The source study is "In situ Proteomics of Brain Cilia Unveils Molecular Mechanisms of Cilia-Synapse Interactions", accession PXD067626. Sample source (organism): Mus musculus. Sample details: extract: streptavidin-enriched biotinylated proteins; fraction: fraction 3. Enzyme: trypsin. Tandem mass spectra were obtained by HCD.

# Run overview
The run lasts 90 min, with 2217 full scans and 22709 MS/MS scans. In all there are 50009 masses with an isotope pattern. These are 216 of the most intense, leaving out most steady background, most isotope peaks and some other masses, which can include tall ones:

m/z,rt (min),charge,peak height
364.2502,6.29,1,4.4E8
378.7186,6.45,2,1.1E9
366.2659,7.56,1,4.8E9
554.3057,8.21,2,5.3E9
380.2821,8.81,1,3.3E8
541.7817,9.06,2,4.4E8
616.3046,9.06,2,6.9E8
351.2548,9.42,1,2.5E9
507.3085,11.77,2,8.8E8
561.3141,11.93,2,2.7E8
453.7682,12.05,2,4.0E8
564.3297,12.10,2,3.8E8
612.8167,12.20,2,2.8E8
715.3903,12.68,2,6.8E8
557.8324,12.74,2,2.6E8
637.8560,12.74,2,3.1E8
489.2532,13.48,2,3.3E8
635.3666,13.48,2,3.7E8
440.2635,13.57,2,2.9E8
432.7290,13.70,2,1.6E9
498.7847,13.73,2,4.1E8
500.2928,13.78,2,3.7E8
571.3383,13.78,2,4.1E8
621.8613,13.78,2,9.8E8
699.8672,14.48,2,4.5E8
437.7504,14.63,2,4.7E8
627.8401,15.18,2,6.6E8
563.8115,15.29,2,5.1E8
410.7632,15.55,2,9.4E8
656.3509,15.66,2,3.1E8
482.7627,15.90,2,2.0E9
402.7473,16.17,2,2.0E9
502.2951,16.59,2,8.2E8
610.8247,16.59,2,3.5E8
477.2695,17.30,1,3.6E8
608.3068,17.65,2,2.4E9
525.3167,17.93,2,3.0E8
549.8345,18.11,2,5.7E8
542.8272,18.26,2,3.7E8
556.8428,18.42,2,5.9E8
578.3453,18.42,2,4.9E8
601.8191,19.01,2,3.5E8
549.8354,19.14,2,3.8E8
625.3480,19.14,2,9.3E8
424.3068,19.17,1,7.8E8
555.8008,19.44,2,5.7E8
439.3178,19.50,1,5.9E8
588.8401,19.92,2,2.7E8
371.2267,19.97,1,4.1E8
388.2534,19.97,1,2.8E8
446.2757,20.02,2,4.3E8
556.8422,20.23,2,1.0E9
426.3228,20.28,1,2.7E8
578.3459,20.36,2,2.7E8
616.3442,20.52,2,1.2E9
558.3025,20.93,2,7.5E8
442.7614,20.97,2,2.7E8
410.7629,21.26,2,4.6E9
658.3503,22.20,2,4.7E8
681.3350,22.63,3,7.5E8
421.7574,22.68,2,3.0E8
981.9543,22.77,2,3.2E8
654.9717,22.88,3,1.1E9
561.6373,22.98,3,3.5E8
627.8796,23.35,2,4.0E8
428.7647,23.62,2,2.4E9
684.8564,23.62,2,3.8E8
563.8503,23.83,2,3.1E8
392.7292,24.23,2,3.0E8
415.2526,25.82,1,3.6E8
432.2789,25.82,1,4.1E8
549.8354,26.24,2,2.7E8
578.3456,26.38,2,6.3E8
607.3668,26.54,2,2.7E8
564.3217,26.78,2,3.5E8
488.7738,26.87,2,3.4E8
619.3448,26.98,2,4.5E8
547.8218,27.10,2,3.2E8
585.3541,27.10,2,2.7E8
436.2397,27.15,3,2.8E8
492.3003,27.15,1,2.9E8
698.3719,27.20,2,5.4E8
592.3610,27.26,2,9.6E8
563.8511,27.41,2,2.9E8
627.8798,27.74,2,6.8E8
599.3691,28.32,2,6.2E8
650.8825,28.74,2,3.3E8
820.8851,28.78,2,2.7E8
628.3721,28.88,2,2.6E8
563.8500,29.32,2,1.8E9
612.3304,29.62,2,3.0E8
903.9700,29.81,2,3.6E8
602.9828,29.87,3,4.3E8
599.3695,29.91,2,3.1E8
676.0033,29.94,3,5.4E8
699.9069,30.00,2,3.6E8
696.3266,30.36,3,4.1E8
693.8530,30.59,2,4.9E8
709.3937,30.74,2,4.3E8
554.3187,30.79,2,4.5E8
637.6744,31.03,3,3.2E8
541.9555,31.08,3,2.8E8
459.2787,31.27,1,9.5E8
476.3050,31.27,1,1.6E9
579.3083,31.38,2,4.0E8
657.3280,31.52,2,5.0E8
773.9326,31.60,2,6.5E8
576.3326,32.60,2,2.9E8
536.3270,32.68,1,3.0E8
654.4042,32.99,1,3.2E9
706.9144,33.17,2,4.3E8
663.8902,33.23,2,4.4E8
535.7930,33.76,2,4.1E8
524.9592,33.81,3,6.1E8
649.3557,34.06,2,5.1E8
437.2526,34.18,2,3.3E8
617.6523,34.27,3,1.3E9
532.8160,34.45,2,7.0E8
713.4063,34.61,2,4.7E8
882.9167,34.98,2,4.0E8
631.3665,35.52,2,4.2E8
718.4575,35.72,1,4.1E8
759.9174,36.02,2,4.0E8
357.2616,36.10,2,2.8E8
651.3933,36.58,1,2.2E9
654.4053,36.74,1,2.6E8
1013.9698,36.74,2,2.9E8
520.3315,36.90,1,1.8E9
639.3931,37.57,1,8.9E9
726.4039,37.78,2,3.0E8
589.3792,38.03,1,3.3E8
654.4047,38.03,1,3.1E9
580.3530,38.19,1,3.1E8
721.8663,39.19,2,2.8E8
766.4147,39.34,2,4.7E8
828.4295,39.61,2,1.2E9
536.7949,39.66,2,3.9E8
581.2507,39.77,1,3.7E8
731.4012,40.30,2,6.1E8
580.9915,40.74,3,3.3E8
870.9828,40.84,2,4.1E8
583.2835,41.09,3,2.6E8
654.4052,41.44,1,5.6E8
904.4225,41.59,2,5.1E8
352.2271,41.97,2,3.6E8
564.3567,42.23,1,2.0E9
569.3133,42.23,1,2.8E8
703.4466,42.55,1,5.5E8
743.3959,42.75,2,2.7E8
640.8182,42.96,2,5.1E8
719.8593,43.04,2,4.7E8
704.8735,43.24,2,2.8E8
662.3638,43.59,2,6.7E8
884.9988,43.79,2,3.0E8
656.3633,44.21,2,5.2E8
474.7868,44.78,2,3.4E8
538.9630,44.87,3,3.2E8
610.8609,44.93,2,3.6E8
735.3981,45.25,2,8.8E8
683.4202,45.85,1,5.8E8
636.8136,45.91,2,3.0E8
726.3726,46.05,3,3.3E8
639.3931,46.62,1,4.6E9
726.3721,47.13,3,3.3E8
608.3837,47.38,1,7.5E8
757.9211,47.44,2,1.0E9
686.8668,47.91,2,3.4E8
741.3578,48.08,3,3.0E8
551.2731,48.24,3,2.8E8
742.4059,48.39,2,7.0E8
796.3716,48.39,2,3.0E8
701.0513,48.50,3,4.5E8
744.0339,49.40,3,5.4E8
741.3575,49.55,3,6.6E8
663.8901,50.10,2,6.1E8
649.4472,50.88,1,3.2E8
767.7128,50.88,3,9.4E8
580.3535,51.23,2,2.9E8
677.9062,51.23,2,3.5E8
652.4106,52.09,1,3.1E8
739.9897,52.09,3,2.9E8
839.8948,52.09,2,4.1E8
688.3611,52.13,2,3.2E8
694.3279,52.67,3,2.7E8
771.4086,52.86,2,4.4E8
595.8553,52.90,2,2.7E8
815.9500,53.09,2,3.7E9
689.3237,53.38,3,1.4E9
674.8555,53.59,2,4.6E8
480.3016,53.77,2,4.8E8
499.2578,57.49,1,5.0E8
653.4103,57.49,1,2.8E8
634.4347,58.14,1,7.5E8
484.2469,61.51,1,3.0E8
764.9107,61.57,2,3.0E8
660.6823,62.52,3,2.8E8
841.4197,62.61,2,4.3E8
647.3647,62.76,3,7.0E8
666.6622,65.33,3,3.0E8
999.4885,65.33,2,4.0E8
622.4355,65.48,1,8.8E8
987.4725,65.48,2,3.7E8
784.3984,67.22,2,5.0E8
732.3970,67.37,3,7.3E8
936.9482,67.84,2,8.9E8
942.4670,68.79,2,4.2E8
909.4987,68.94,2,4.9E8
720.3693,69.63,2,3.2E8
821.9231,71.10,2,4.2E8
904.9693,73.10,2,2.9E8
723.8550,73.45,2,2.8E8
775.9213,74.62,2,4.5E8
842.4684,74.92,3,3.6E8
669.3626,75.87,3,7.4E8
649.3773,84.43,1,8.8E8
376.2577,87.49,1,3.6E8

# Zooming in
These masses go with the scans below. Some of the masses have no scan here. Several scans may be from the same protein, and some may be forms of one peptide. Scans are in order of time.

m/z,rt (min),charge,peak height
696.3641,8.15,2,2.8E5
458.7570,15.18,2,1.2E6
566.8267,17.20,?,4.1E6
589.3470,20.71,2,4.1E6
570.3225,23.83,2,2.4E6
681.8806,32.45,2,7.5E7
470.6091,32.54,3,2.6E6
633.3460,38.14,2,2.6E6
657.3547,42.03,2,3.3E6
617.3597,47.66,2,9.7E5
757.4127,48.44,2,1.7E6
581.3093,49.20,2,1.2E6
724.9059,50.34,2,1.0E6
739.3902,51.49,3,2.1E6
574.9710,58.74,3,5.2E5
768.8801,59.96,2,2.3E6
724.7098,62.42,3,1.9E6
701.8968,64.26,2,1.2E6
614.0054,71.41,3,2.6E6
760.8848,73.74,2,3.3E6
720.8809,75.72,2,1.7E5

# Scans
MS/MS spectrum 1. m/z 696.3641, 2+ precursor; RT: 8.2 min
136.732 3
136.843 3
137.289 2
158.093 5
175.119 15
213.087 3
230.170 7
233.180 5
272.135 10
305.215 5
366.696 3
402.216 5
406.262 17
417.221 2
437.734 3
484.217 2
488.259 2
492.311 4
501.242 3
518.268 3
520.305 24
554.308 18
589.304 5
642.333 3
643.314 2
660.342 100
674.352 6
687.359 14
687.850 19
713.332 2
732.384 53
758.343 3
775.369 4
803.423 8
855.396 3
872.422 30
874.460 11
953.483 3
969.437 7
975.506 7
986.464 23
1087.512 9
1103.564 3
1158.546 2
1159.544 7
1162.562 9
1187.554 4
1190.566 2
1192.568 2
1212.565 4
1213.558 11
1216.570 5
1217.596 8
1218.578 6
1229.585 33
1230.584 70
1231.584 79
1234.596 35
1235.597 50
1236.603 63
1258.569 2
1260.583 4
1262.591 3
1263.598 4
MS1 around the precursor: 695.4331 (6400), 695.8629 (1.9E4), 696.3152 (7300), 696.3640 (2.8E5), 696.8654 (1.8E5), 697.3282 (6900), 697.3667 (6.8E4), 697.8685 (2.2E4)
Candidate sequences: {"(+304.21)-TNPDAATQNR": 0.99}
Source protein: Gamma-aminobutyric acid type B receptor subunit 2 (Gabbr2, Q80T41)
Ions assigned: y6 at 660.342; b4 at 732.384; y8 at 872.422; b2 at 520.305; y9 at 986.464; precursor-NH3^2 at 687.850; b1 at 406.262; y1 at 175.119; precursor-H2O^2 at 687.359; b6 at 874.460; y2-NH3 at 272.135; b5 at 803.423; y9-NH3 at 969.437; b7 at 975.506; whole tag at 305.215; y1-NH3 at 158.093; y5 at 589.304; y7 at 775.369; a2 at 492.311; y7-NH3 at 758.343; y4 at 518.268; y4-NH3 at 501.242; b8 at 1103.564; y8-NH3 at 855.396; y6-H2O at 642.333; internal-PD at 213.087; y3 at 417.221; y6-NH3 at 643.314

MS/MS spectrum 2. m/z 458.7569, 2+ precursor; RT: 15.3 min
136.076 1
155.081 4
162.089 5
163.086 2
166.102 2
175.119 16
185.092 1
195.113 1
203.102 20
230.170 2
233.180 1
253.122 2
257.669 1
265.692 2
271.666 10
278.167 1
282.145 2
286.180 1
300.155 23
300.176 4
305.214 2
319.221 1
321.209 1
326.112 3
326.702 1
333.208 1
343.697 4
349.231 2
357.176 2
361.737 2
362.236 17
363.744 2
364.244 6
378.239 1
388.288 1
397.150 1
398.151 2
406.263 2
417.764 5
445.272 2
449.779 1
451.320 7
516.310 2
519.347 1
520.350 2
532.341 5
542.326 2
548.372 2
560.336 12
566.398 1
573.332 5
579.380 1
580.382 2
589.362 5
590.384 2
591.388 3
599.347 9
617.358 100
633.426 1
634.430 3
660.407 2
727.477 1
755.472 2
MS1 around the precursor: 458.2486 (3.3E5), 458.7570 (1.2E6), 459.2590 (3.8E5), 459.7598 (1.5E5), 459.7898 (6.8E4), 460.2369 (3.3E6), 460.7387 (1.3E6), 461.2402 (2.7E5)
Candidate sequences: {"(+304.21)-GPTGPPS": 0.85, "anything else": 0.15}
Source protein: Arf-GAP with SH3 domain, ANK repeat and PH domain-containing protein 1 (Asap1, Q9QWY8)
Ions assigned: b4 at 617.358; y3 at 300.155; y2 at 203.102; b1 at 362.236; b3 at 560.336; b4-H2O at 599.347; a4 at 589.362; a3 at 532.341; internal-GP at 155.081; y3-H2O at 282.145; whole tag at 305.214; b3-H2O at 542.326; y4 at 357.176; internal-PP at 195.113; y2-H2O at 185.092

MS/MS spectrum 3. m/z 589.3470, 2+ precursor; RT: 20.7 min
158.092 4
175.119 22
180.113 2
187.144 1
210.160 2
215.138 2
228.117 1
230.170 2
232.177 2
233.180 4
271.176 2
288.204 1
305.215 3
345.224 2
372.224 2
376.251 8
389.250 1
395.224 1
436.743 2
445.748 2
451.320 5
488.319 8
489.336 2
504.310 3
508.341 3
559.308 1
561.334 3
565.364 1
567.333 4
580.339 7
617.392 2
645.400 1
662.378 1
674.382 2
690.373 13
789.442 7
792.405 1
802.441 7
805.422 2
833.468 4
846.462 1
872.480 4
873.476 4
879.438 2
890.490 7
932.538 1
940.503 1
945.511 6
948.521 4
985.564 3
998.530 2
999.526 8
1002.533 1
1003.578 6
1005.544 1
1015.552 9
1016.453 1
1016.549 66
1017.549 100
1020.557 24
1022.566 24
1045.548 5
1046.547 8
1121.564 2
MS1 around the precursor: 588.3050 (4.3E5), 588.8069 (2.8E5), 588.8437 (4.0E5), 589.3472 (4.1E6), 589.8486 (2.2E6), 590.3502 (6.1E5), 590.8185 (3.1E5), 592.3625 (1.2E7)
Candidate sequences: {"(+304.21)-AQGEVTIR": 0.99}
Source protein: Cytoplasmic dynein 2 heavy chain 1 (Dync2h1, Q45VK7)
Ions assigned: y1 at 175.119; b4 at 690.373; y4 at 488.319; b1 at 376.251; precursor-H2O^2 at 580.339; b5 at 789.442; y7 at 802.441; b6 at 890.490; b7 at 1003.578; y1-NH3 at 158.092; b6-H2O at 872.480; b3 at 561.334; b2 at 504.310; b7-H2O at 985.564; whole tag at 305.215; y2-NH3 at 271.176; y6 at 674.382; y3-NH3 at 372.224; a4 at 662.378; y3 at 389.250; y2 at 288.204

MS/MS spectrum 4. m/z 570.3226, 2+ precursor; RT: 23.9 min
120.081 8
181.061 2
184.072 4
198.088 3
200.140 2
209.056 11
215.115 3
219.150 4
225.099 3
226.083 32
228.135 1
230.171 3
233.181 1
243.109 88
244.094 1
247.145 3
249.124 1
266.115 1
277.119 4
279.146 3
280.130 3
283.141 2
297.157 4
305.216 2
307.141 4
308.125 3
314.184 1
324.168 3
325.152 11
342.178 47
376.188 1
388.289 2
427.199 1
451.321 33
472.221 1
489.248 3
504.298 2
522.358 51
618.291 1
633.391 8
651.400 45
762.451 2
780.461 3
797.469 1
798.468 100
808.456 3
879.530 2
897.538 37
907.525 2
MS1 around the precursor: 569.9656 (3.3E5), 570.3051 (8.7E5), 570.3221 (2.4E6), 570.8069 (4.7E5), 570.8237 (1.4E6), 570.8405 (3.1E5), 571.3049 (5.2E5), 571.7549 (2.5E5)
Candidate sequences: {"NQVFEAK(+304.21)": 0.99}
Source protein: Glutathione S-transferase Mu 7 (Gstm7, Q80W21)
Ions assigned: y4 at 798.468; b2 at 243.109; y2 at 522.358; b3 at 342.178; y3 at 651.400; y5 at 897.538; y1 at 451.321; b2-NH3 at 226.083; b3-NH3 at 325.152; imm(F) at 120.081; y3-H2O at 633.391; internal-VF-CO at 219.150; internal-FE at 277.119; b2-H2O at 225.099; b3-H2O at 324.168; a2 at 215.115; b4 at 489.248; y4-H2O at 780.461; internal-VF at 247.145; whole tag at 305.216; y6-H2O^2 at 504.298; y5-H2O at 879.530; internal-QV-CO at 200.140; b4-NH3 at 472.221; internal-FE-CO at 249.124; b5 at 618.291; a3 at 314.184; internal-VFE at 376.188; internal-QV at 228.135

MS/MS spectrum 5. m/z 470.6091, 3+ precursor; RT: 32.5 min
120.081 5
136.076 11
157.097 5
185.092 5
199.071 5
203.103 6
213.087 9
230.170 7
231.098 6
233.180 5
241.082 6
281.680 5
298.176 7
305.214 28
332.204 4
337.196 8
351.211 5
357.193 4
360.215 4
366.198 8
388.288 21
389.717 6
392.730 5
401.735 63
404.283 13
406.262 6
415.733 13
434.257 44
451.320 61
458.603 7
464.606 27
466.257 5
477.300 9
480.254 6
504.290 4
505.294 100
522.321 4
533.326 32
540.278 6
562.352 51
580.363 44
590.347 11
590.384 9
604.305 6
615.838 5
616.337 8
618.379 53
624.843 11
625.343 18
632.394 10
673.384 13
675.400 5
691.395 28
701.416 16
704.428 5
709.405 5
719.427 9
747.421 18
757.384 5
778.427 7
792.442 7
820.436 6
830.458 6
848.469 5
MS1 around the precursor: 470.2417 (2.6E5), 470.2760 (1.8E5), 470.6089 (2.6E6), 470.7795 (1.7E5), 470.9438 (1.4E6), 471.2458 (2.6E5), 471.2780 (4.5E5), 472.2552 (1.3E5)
Candidate sequences: {"(+304.21)-EVAPEEK(+304.21)": 0.95}
Source protein: Zinc finger, C3H1-type containing (Zfc3h1, B2RT41)
Ions assigned: y1 at 451.320; y2-H2O at 562.352; b1 at 434.257; y2 at 580.363; b2 at 533.326; y3-H2O at 691.395; whole tag at 305.214; precursor-H2O^3 at 464.606; b4 at 701.416; b5 at 830.458; a1 at 406.262; y3 at 709.405; y2-H2O^2 at 281.680

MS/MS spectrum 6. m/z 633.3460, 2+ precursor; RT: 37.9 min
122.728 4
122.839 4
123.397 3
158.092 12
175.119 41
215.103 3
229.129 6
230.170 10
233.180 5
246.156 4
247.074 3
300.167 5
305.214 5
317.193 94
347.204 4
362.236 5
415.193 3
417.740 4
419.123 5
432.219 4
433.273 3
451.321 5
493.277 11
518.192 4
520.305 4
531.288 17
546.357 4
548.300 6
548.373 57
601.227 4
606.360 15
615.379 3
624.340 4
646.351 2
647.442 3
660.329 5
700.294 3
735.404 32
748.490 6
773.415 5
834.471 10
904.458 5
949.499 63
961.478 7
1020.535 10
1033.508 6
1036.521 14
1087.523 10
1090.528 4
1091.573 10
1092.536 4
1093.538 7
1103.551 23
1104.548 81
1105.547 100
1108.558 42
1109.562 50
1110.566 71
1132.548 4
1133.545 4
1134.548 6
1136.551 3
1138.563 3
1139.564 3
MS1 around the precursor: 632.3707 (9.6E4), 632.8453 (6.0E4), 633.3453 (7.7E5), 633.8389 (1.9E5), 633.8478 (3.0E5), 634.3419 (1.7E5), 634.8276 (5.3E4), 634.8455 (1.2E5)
Candidate sequences: {"(+304.21)-GMIEVDAAR": 0.99}
Source protein: Serine/threonine-protein kinase BRSK2 (Brsk2, Q69Z98)
Ions assigned: y3 at 317.193; b6 at 949.499; y1 at 175.119; b4 at 735.404; y5 at 531.288; b3 at 606.360; y1-NH3 at 158.092; b2 at 493.277; b7 at 1020.535; b5 at 834.471; b8 at 1091.573; y2-NH3 at 229.129; y3-NH3 at 300.167; y7 at 773.415; whole tag at 305.214; b1 at 362.236; y8 at 904.458; y6 at 660.329; y4 at 432.219; y2 at 246.156; precursor-H2O^2 at 624.340; y4-NH3 at 415.193

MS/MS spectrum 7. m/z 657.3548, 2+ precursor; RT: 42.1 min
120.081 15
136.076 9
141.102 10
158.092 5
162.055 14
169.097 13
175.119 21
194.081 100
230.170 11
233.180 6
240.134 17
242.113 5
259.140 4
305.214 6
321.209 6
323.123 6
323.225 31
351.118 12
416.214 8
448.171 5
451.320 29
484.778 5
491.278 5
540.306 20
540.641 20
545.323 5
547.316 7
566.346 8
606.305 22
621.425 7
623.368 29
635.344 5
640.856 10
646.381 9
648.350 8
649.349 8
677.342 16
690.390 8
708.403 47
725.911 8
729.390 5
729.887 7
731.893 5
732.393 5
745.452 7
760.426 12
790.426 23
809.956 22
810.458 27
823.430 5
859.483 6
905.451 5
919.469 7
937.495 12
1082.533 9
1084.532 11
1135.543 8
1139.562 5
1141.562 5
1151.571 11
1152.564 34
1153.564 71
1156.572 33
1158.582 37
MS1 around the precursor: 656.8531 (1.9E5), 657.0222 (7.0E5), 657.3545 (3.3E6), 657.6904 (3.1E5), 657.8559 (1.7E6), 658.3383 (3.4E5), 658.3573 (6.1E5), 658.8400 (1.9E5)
Candidate sequences: {"(+304.21)-GEDALFTTR": 0.99}
Source protein: Translocation protein SEC62 (Sec62, Q8BU14)
Ions assigned: y6 at 708.403; b5 at 790.426; b3 at 606.305; y1 at 175.119; b4 at 677.342; imm(F) at 120.081; b6 at 937.495; y6-H2O at 690.390; a4 at 649.349; precursor-H2O^2 at 648.350; whole tag at 305.214; b2 at 491.278; y7 at 823.430; y1-NH3 at 158.092; y2-NH3 at 259.140

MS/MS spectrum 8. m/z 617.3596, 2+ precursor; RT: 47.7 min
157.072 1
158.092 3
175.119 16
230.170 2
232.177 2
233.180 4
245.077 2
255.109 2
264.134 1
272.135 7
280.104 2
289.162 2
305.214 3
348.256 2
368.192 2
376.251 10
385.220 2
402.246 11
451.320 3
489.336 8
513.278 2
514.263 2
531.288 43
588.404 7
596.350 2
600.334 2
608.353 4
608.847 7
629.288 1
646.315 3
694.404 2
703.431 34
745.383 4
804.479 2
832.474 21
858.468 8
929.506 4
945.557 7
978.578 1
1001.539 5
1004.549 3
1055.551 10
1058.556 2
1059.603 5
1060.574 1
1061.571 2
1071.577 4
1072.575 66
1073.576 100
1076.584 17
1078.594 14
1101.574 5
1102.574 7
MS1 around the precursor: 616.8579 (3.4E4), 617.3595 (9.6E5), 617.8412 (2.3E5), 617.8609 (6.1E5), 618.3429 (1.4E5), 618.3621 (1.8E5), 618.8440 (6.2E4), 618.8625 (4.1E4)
Candidate sequences: {"(+304.21)-ALVDELNR": 0.99}
Source protein: Cytoplasmic dynein 2 heavy chain 1 (Dync2h1, Q45VK7)
Ions assigned: y4 at 531.288; b4 at 703.431; b5 at 832.474; y1 at 175.119; y3 at 402.246; b1 at 376.251; y7 at 858.468; b2 at 489.336; precursor-NH3^2 at 608.847; b3 at 588.404; y2-NH3 at 272.135; b6 at 945.557; b7 at 1059.603; precursor-H2O^2 at 608.353; y6 at 745.383; y1-NH3 at 158.092; y5 at 646.315; whole tag at 305.214; internal-DE at 245.077; a5 at 804.479; y3-NH3 at 385.220; y4-H2O at 513.278; a1 at 348.256; y2 at 289.162; y4-NH3 at 514.263; y5-NH3 at 629.288

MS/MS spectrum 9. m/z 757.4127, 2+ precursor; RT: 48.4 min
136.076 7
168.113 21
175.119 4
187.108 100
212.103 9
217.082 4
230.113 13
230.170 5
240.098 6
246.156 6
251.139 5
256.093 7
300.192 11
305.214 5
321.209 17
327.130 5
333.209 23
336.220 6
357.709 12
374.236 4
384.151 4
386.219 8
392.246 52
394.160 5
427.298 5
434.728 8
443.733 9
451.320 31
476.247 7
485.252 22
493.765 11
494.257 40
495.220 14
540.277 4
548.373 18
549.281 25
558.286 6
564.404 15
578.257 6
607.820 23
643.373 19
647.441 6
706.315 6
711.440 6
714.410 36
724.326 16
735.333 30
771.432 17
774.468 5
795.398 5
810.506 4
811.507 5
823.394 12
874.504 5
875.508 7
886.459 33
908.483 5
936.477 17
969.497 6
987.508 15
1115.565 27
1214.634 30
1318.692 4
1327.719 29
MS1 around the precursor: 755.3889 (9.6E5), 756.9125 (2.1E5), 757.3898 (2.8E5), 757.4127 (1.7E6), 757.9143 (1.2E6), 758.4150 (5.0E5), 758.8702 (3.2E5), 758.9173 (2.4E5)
Candidate sequences: {"(+304.21)-SPPGAGDTQVLPA": 0.99}
Source protein: Reticulophagy regulator 3 (Retreg3, Q9CQV4)
Ions assigned: y2 at 187.108; b1 at 392.246; b5 at 714.410; b7 at 886.459; b10 at 1214.634; b11 at 1327.719; b9 at 1115.565; b4 at 643.373; b6 at 771.432; b8 at 987.508; internal-PPGAGD at 495.220; internal-TQ at 230.113; y3 at 300.192; internal-TQ-H2O at 212.103; b8-H2O at 969.497; whole tag at 305.214; internal-DT at 217.082

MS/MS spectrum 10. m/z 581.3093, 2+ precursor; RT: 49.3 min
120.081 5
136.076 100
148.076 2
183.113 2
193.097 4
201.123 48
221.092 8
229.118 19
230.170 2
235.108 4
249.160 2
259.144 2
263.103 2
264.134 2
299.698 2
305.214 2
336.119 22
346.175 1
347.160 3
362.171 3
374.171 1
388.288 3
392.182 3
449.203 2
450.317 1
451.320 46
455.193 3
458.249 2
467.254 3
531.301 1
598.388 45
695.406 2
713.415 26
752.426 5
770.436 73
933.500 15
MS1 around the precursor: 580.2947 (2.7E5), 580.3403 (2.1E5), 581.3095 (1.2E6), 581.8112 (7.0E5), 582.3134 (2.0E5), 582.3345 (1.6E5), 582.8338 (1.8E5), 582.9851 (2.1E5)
Candidate sequences: {"DLYGDFK(+304.21)": 0.98}
Source protein: Neuronal membrane glycoprotein M6-a (Gpm6a, P35802)
Ions assigned: imm(Y) at 136.076; y4 at 770.436; a2 at 201.123; y1 at 451.320; y2 at 598.388; y3 at 713.415; internal-YGD at 336.119; b2 at 229.118; y5 at 933.500; internal-YG at 221.092; imm(F) at 120.081; y4-H2O at 752.426; internal-DF-CO at 235.108; internal-YG-CO at 193.097; y5^2 at 467.254; b3 at 392.182; whole tag at 305.214; b4 at 449.203; y5-H2O^2 at 458.249; internal-DF at 263.103; y3-H2O at 695.406; b3-H2O at 374.171

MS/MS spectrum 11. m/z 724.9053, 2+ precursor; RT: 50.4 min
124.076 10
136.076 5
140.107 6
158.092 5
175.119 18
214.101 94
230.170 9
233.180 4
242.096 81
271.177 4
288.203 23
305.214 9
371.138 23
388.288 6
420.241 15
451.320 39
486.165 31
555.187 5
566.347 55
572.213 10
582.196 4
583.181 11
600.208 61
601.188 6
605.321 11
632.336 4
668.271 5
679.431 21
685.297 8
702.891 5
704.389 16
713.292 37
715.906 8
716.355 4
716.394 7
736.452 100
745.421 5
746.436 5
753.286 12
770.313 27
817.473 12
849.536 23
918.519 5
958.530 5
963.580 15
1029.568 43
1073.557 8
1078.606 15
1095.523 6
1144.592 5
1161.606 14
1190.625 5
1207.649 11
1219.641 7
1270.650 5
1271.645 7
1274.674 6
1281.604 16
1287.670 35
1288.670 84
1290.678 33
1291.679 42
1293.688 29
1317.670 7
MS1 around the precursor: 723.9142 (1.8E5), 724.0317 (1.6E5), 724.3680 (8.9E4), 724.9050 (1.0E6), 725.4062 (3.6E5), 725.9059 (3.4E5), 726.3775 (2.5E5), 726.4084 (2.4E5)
Candidate sequences: {"(+304.21)-DANVLTNELR": 0.99}
Source protein: Proteasome subunit alpha type-4 (Psma4, Q9R1P0)
Ions assigned: y9 at 1029.568; y2 at 288.203; y1 at 175.119; b4 at 704.389; b1 at 420.241; b8 at 1161.606; b5 at 817.473; b3 at 605.321; whole tag at 305.214; precursor-H2O^2 at 715.906; precursor-NH3^2 at 716.394; y6 at 745.421; y8 at 958.530; y1-NH3 at 158.092; b6 at 918.519; y5 at 632.336; y2-NH3 at 271.177

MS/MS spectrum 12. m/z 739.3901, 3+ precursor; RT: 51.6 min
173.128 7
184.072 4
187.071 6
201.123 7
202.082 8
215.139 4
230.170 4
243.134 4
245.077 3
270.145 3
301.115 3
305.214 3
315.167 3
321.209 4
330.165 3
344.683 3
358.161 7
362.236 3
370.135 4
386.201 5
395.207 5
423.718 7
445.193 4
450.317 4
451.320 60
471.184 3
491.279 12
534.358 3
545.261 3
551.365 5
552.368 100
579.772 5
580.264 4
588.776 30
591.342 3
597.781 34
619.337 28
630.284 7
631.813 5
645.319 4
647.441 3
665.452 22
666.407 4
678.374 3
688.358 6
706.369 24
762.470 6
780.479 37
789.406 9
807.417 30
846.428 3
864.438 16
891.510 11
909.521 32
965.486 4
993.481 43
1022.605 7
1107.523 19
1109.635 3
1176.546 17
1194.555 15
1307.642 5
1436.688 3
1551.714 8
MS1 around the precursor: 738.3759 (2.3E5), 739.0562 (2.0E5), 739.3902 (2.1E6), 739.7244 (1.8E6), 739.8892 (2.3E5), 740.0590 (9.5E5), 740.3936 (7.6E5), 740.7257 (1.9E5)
Candidate sequences: {"(+304.21)-GEQSTGENSLEDLTK(+304.21)": 0.99}
Source protein: Arf-GAP with SH3 domain, ANK repeat and PH domain-containing protein 1 (Asap1, Q9QWY8)
Ions assigned: y2 at 552.368; y1 at 451.320; b7 at 993.481; y4 at 780.479; y5 at 909.521; b5 at 807.417; b3 at 619.337; b4 at 706.369; y3 at 665.452; b8 at 1107.523; b9-H2O at 1176.546; b6 at 864.438; b9 at 1194.555; b2 at 491.279; y5-H2O at 891.510; b5-H2O at 789.406; internal-NS at 202.082; b12 at 1551.714; internal-SL-CO at 173.128; internal-SL at 201.123; internal-LED at 358.161; y6 at 1022.605; internal-GE at 187.071; y4-H2O at 762.470; b4-H2O at 688.358; b10 at 1307.642; internal-NS-H2O at 184.072; a7 at 965.486; internal-LT at 215.139; internal-LE at 243.134; internal-SLED at 445.193; internal-SLE at 330.165; internal-ED at 245.077; whole tag at 305.214; b1 at 362.236; b11 at 1436.688; y7 at 1109.635; internal-GEN at 301.115; internal-NSL at 315.167; y3-H2O at 647.441; a4 at 678.374; a3 at 591.342; y2-H2O at 534.358; b6-H2O at 846.428

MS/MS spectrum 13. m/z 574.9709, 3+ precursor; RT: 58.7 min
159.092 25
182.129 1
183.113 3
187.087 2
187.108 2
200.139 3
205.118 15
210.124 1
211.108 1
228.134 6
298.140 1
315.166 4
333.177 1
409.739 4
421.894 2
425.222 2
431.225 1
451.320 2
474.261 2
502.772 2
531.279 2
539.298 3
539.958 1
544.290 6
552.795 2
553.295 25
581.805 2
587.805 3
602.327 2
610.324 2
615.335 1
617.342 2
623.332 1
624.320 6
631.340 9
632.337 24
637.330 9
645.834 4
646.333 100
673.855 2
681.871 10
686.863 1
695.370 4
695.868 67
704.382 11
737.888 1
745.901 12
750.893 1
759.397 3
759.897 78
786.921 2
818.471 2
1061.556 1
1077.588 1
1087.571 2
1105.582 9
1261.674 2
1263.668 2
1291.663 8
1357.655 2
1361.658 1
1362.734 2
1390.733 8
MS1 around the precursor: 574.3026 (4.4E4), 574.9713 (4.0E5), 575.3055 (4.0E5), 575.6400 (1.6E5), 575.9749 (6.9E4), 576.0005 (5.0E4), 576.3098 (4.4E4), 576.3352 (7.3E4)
Candidate sequences: {"(+304.21)-LREDEGTWVQVS": 0.99}
Source protein: Myelin-associated glycoprotein (Mag, P20917)
Ions assigned: b8^2 at 646.333; b10^2 at 759.897; b9^2 at 695.868; imm(W) at 159.092; b7^2 at 553.295; y2 at 205.118; b8-H2O^2 at 637.330; b7 at 1105.582; b9 at 1390.733; b8 at 1291.663; internal-VQ at 228.134; b7-H2O^2 at 544.290; b4^2 at 409.739; y3-H2O at 315.166; internal-VQ-CO at 200.139; a8 at 1263.668; b7-H2O at 1087.571; b5^2 at 474.261; b6^2 at 502.772; b4 at 818.471; a9 at 1362.734; y2-H2O at 187.108; a7 at 1077.588; y3 at 333.177; b10-H2O^2 at 750.893; b9-H2O^2 at 686.863

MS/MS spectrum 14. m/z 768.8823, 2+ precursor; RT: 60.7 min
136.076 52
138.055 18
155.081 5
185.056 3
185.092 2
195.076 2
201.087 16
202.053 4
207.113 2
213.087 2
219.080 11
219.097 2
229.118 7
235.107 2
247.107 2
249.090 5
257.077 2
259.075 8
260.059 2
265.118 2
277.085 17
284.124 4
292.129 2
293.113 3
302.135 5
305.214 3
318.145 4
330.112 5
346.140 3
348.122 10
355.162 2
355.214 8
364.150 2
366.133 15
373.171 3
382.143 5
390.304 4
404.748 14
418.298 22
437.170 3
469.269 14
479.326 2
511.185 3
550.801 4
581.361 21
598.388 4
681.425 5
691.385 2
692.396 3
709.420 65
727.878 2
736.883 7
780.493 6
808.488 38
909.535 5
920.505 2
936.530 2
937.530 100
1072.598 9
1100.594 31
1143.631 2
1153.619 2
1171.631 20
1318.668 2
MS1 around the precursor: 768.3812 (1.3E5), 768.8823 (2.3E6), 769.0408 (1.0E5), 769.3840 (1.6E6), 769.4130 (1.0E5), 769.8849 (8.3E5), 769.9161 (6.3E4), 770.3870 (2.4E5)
Candidate sequences: {"(+304.21)-LYQVEYAM(+15.99)EA": 0.99}
Source protein: Proteasome subunit alpha type-4 (Psma4, Q9R1P0)
Ions assigned: b5 at 937.530; b3 at 709.420; imm(Y) at 136.076; b4 at 808.488; b6 at 1100.594; b1 at 418.298; b2 at 581.361; b7 at 1171.631; internal-M(+15.99)E at 277.085; y2-H2O at 201.087; y3 at 366.133; internal-AM(+15.99) at 219.080; y3-H2O at 348.122; a6 at 1072.598; internal-M(+15.99)E-H2O at 259.075; internal-VE at 229.118; precursor-CH4SO^2 at 736.883; a4 at 780.493; a5 at 909.535; y3-CH4SO at 302.135; internal-M(+15.99)E-CO at 249.090; internal-YAM(+15.99) at 382.143; a3 at 681.425; a1 at 390.304; b3-NH3 at 692.396; y4 at 437.170; internal-EYAM(+15.99) at 511.185; y4-CH4SO at 373.171; whole tag at 305.214; internal-EYA-H2O at 346.140; internal-EY at 293.113; internal-YA at 235.107; b8 at 1318.668; b5-NH3 at 920.505; internal-YA-CO at 207.113; internal-YQ at 292.129; y2 at 219.097; b7-H2O at 1153.619; internal-EYA at 364.150; a7 at 1143.631; internal-EY-CO at 265.118

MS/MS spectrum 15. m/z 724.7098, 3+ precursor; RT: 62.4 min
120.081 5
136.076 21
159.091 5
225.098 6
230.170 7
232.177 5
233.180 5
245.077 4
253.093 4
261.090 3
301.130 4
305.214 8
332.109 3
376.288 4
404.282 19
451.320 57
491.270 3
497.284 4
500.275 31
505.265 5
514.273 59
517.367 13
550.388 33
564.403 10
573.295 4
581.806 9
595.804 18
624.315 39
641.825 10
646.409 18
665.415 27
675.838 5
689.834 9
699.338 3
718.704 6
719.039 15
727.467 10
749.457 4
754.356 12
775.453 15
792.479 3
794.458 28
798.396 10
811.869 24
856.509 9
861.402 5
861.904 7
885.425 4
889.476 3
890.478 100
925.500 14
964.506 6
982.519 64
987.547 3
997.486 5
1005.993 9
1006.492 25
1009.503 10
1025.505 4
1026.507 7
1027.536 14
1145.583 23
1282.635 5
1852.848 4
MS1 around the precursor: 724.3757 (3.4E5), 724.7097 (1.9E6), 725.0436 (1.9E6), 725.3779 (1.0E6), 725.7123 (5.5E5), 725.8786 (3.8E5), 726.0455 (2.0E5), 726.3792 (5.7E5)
Candidate sequences: {"(+304.21)-VLEEDHYGMEDVK(+304.21)": 0.99}
Source protein: Lon protease homolog, mitochondrial (Lonp1, Q8CGK3)
Ions assigned: b5 at 890.478; y6 at 982.519; b6^2 at 514.273; y1 at 451.320; b8^2 at 624.315; y2 at 550.388; y4 at 794.458; y3 at 665.415; b11^2 at 811.869; y7 at 1145.583; imm(Y) at 136.076; b1 at 404.282; b7^2 at 595.804; b3 at 646.409; b4 at 775.453; precursor-NH3^3 at 719.039; b6 at 1027.536; y5 at 925.500; b2 at 517.367; b10^2 at 754.356; y8^2 at 641.825; b9^2 at 689.834; whole tag at 305.214; b12^2 M+1 at 861.904; y6-H2O at 964.506; internal-DH-CO at 225.098; precursor-H2O^3 at 718.704; y8 at 1282.635; b12^2 at 861.402; b6-H2O^2 at 505.265; internal-HY at 301.130; internal-ED at 245.077; a1 at 376.288; internal-DH at 253.093; y7^2 at 573.295; internal-ME at 261.090; y9^2 at 699.338

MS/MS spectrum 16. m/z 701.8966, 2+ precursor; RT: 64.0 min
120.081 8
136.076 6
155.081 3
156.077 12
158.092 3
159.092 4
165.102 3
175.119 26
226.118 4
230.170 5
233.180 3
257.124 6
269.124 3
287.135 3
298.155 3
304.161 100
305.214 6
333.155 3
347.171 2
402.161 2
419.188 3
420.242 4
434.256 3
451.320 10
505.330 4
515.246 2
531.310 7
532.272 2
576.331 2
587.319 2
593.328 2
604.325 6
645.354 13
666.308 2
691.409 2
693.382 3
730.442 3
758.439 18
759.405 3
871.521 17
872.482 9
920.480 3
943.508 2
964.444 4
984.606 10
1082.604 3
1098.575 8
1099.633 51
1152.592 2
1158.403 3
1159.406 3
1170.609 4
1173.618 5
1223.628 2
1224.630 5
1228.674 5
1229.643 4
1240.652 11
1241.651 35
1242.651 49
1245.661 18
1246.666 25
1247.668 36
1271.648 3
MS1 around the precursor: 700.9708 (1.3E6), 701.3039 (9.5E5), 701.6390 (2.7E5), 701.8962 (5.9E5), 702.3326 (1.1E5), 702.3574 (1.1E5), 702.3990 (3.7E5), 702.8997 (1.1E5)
Candidate sequences: {"(+304.21)-PENLLLDER": 0.99}
Source protein: Serine/threonine-protein kinase BRSK2 (Brsk2, Q69Z98) (or a close relative)
Ions assigned: y2 at 304.161; b7 at 1099.633; y1 at 175.119; b4 at 758.439; b5 at 871.521; b3 at 645.354; b6 at 984.606; y7 at 872.482; b2 at 531.310; whole tag at 305.214; b8 at 1228.674; y2-NH3 at 287.135; y3 at 419.188; y1-NH3 at 158.092; b7-NH3 at 1082.604; precursor-NH3^2 at 693.382; a4 at 730.442; y4 at 532.272; y4-NH3 at 515.246; y3-NH3 at 402.161

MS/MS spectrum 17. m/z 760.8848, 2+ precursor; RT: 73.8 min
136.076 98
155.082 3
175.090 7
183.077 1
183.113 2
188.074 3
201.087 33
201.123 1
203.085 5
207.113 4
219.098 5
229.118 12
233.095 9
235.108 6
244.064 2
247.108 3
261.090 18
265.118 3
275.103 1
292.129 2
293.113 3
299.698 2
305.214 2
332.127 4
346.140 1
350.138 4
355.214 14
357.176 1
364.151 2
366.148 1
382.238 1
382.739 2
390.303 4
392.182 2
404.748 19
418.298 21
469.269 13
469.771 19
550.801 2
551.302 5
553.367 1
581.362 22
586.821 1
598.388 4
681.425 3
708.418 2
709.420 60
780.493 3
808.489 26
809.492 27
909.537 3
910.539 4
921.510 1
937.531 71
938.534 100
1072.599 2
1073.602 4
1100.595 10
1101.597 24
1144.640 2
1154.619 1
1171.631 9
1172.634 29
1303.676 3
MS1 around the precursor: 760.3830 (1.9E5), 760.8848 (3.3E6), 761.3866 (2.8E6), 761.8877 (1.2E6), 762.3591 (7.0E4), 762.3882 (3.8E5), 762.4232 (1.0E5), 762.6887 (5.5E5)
Compared with scan 14, the neutral mass is about 15.99 Da lighter. The peaks in common include that scan's b1, b2, b3, b4, b5, b6, b7 and y2. Moved by the same mass: scan 14's y3 to 350.138.
Candidate sequences: {"(+304.21)-LYQVEYAMEA": 0.99}
Source protein: Proteasome subunit alpha type-4 (Psma4, Q9R1P0)
Ions assigned: imm(Y) at 136.076; b5 at 937.531; b3 at 709.420; y2-H2O at 201.087; b4 M+1 at 809.492; b4 at 808.489; b2 at 581.362; b1 at 418.298; internal-ME at 261.090; internal-VE at 229.118; b6 at 1100.595; internal-ME-CO at 233.095; b7 at 1171.631; internal-AM-CO at 175.090; internal-YA at 235.108; y2 at 219.098; internal-AM at 203.085; internal-YA-CO at 207.113; y3 at 350.138; y3-H2O at 332.127; a1 at 390.303; a4 at 780.493; internal-EY at 293.113; a3 at 681.425; internal-EY-CO at 265.118; a5 at 909.537; whole tag at 305.214; a6 at 1072.599; internal-EYA at 364.151; internal-VEY at 392.182; internal-YQ at 292.129; internal-QVE at 357.176; internal-VE-CO at 201.123; internal-YAM at 366.148; internal-EYA-H2O at 346.140; internal-EY-H2O at 275.103; a2 at 553.367

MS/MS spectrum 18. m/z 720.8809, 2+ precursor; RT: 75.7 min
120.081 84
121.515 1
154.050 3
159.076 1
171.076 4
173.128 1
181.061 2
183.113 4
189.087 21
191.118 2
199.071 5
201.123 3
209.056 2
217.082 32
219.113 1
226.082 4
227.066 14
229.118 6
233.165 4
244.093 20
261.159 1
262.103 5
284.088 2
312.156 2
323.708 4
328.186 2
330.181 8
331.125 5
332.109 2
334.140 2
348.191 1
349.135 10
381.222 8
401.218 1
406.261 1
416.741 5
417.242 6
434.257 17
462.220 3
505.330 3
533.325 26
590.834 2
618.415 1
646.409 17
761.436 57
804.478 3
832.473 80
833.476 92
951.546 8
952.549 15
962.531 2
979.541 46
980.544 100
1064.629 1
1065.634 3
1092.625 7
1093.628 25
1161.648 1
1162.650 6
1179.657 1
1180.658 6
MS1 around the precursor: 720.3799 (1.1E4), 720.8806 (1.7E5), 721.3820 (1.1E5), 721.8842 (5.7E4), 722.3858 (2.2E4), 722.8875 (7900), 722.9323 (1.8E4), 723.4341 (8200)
Candidate sequences: {"(+304.21)-EVIDAFISEN": 0.99}
Source protein: E3 ubiquitin-protein ligase CHIP (Stub1, Q9WUD1)
Ions assigned: imm(F) at 120.081; b5 at 832.473; b4 at 761.436; b6 at 979.541; internal-SE at 217.082; b2 at 533.325; internal-SE-CO at 189.087; y2-H2O at 244.093; b3 at 646.409; b1 at 434.257; y3 at 349.135; a6 at 951.546; internal-FIS-H2O at 330.181; b7 at 1092.625; internal-ID at 229.118; y3-H2O at 331.125; y2 at 262.103; internal-SE-H2O at 199.071; internal-FI-CO at 233.165; internal-IS-H2O at 183.113; a2 at 505.330; internal-IS at 201.123; a5 at 804.478; y4 at 462.220; internal-VID at 328.186; y3-NH3 at 332.109; internal-AF-CO at 191.118; internal-DAF at 334.140; internal-AF at 219.113; a1 at 406.261; a7 at 1064.629; internal-FI at 261.159; a3 at 618.415; b8-H2O at 1161.648; internal-FIS at 348.191; b8 at 1179.657; internal-IS-CO at 173.128

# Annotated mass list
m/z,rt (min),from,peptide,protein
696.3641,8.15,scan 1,(+304.21)-TNPDAATQNR,Gabbr2
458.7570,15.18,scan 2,(+304.21)-GPTGPPS,Asap1
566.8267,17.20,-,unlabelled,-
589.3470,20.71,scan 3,(+304.21)-AQGEVTIR,Dync2h1
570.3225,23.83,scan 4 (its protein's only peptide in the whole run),NQVFEAK(+304.21),Gstm7 (rests on one peptide)
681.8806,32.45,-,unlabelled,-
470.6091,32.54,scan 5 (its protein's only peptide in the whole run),(+304.21)-EVAPEEK(+304.21),Zfc3h1 (rests on one peptide)
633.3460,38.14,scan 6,(+304.21)-GMIEVDAAR,Brsk2
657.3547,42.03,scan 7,(+304.21)-GEDALFTTR,Sec62
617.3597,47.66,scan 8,(+304.21)-ALVDELNR,Dync2h1
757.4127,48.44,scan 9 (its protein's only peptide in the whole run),(+304.21)-SPPGAGDTQVLPA,Retreg3 (rests on one peptide)
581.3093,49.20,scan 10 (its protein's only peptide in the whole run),DLYGDFK(+304.21),Gpm6a (rests on one peptide)
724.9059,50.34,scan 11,(+304.21)-DANVLTNELR,Psma4
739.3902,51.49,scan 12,(+304.21)-GEQSTGENSLEDLTK(+304.21),Asap1
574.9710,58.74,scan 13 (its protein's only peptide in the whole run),(+304.21)-LREDEGTWVQVS,Mag (rests on one peptide)
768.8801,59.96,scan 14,(+304.21)-LYQVEYAM(+15.99)EA,Psma4
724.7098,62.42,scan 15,(+304.21)-VLEEDHYGMEDVK(+304.21),Lonp1
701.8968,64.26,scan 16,(+304.21)-PENLLLDER,Brsk2 (or a close relative)
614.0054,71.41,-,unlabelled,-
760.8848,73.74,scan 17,(+304.21)-LYQVEYAMEA,Psma4
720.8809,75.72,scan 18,(+304.21)-EVIDAFISEN,Stub1

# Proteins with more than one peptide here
- Scans 2 and 12: 2 peptides of Arf-GAP with SH3 domain, ANK repeat and PH domain-containing protein 1 (Asap1, Q9QWY8). These scans cover residues 440-454 and 816-822 of its 1147 residues.
- Scans 3 and 8: 2 peptides of Cytoplasmic dynein 2 heavy chain 1 (Dync2h1, Q45VK7). These scans cover residues 1254-1261 and 2908-2915 of its 4306 residues.
- Scans 6 and 16: 2 peptides of Serine/threonine-protein kinase BRSK2 (Brsk2, Q69Z98). These scans cover residues 145-153 and 250-258 of its 735 residues. 1 of the peptides could also come from a close relative.
- Scans 11, 14 and 17: 2 peptides of Proteasome subunit alpha type-4 (Psma4, Q9R1P0). These scans cover residues 18-27 and 82-91 of its 261 residues.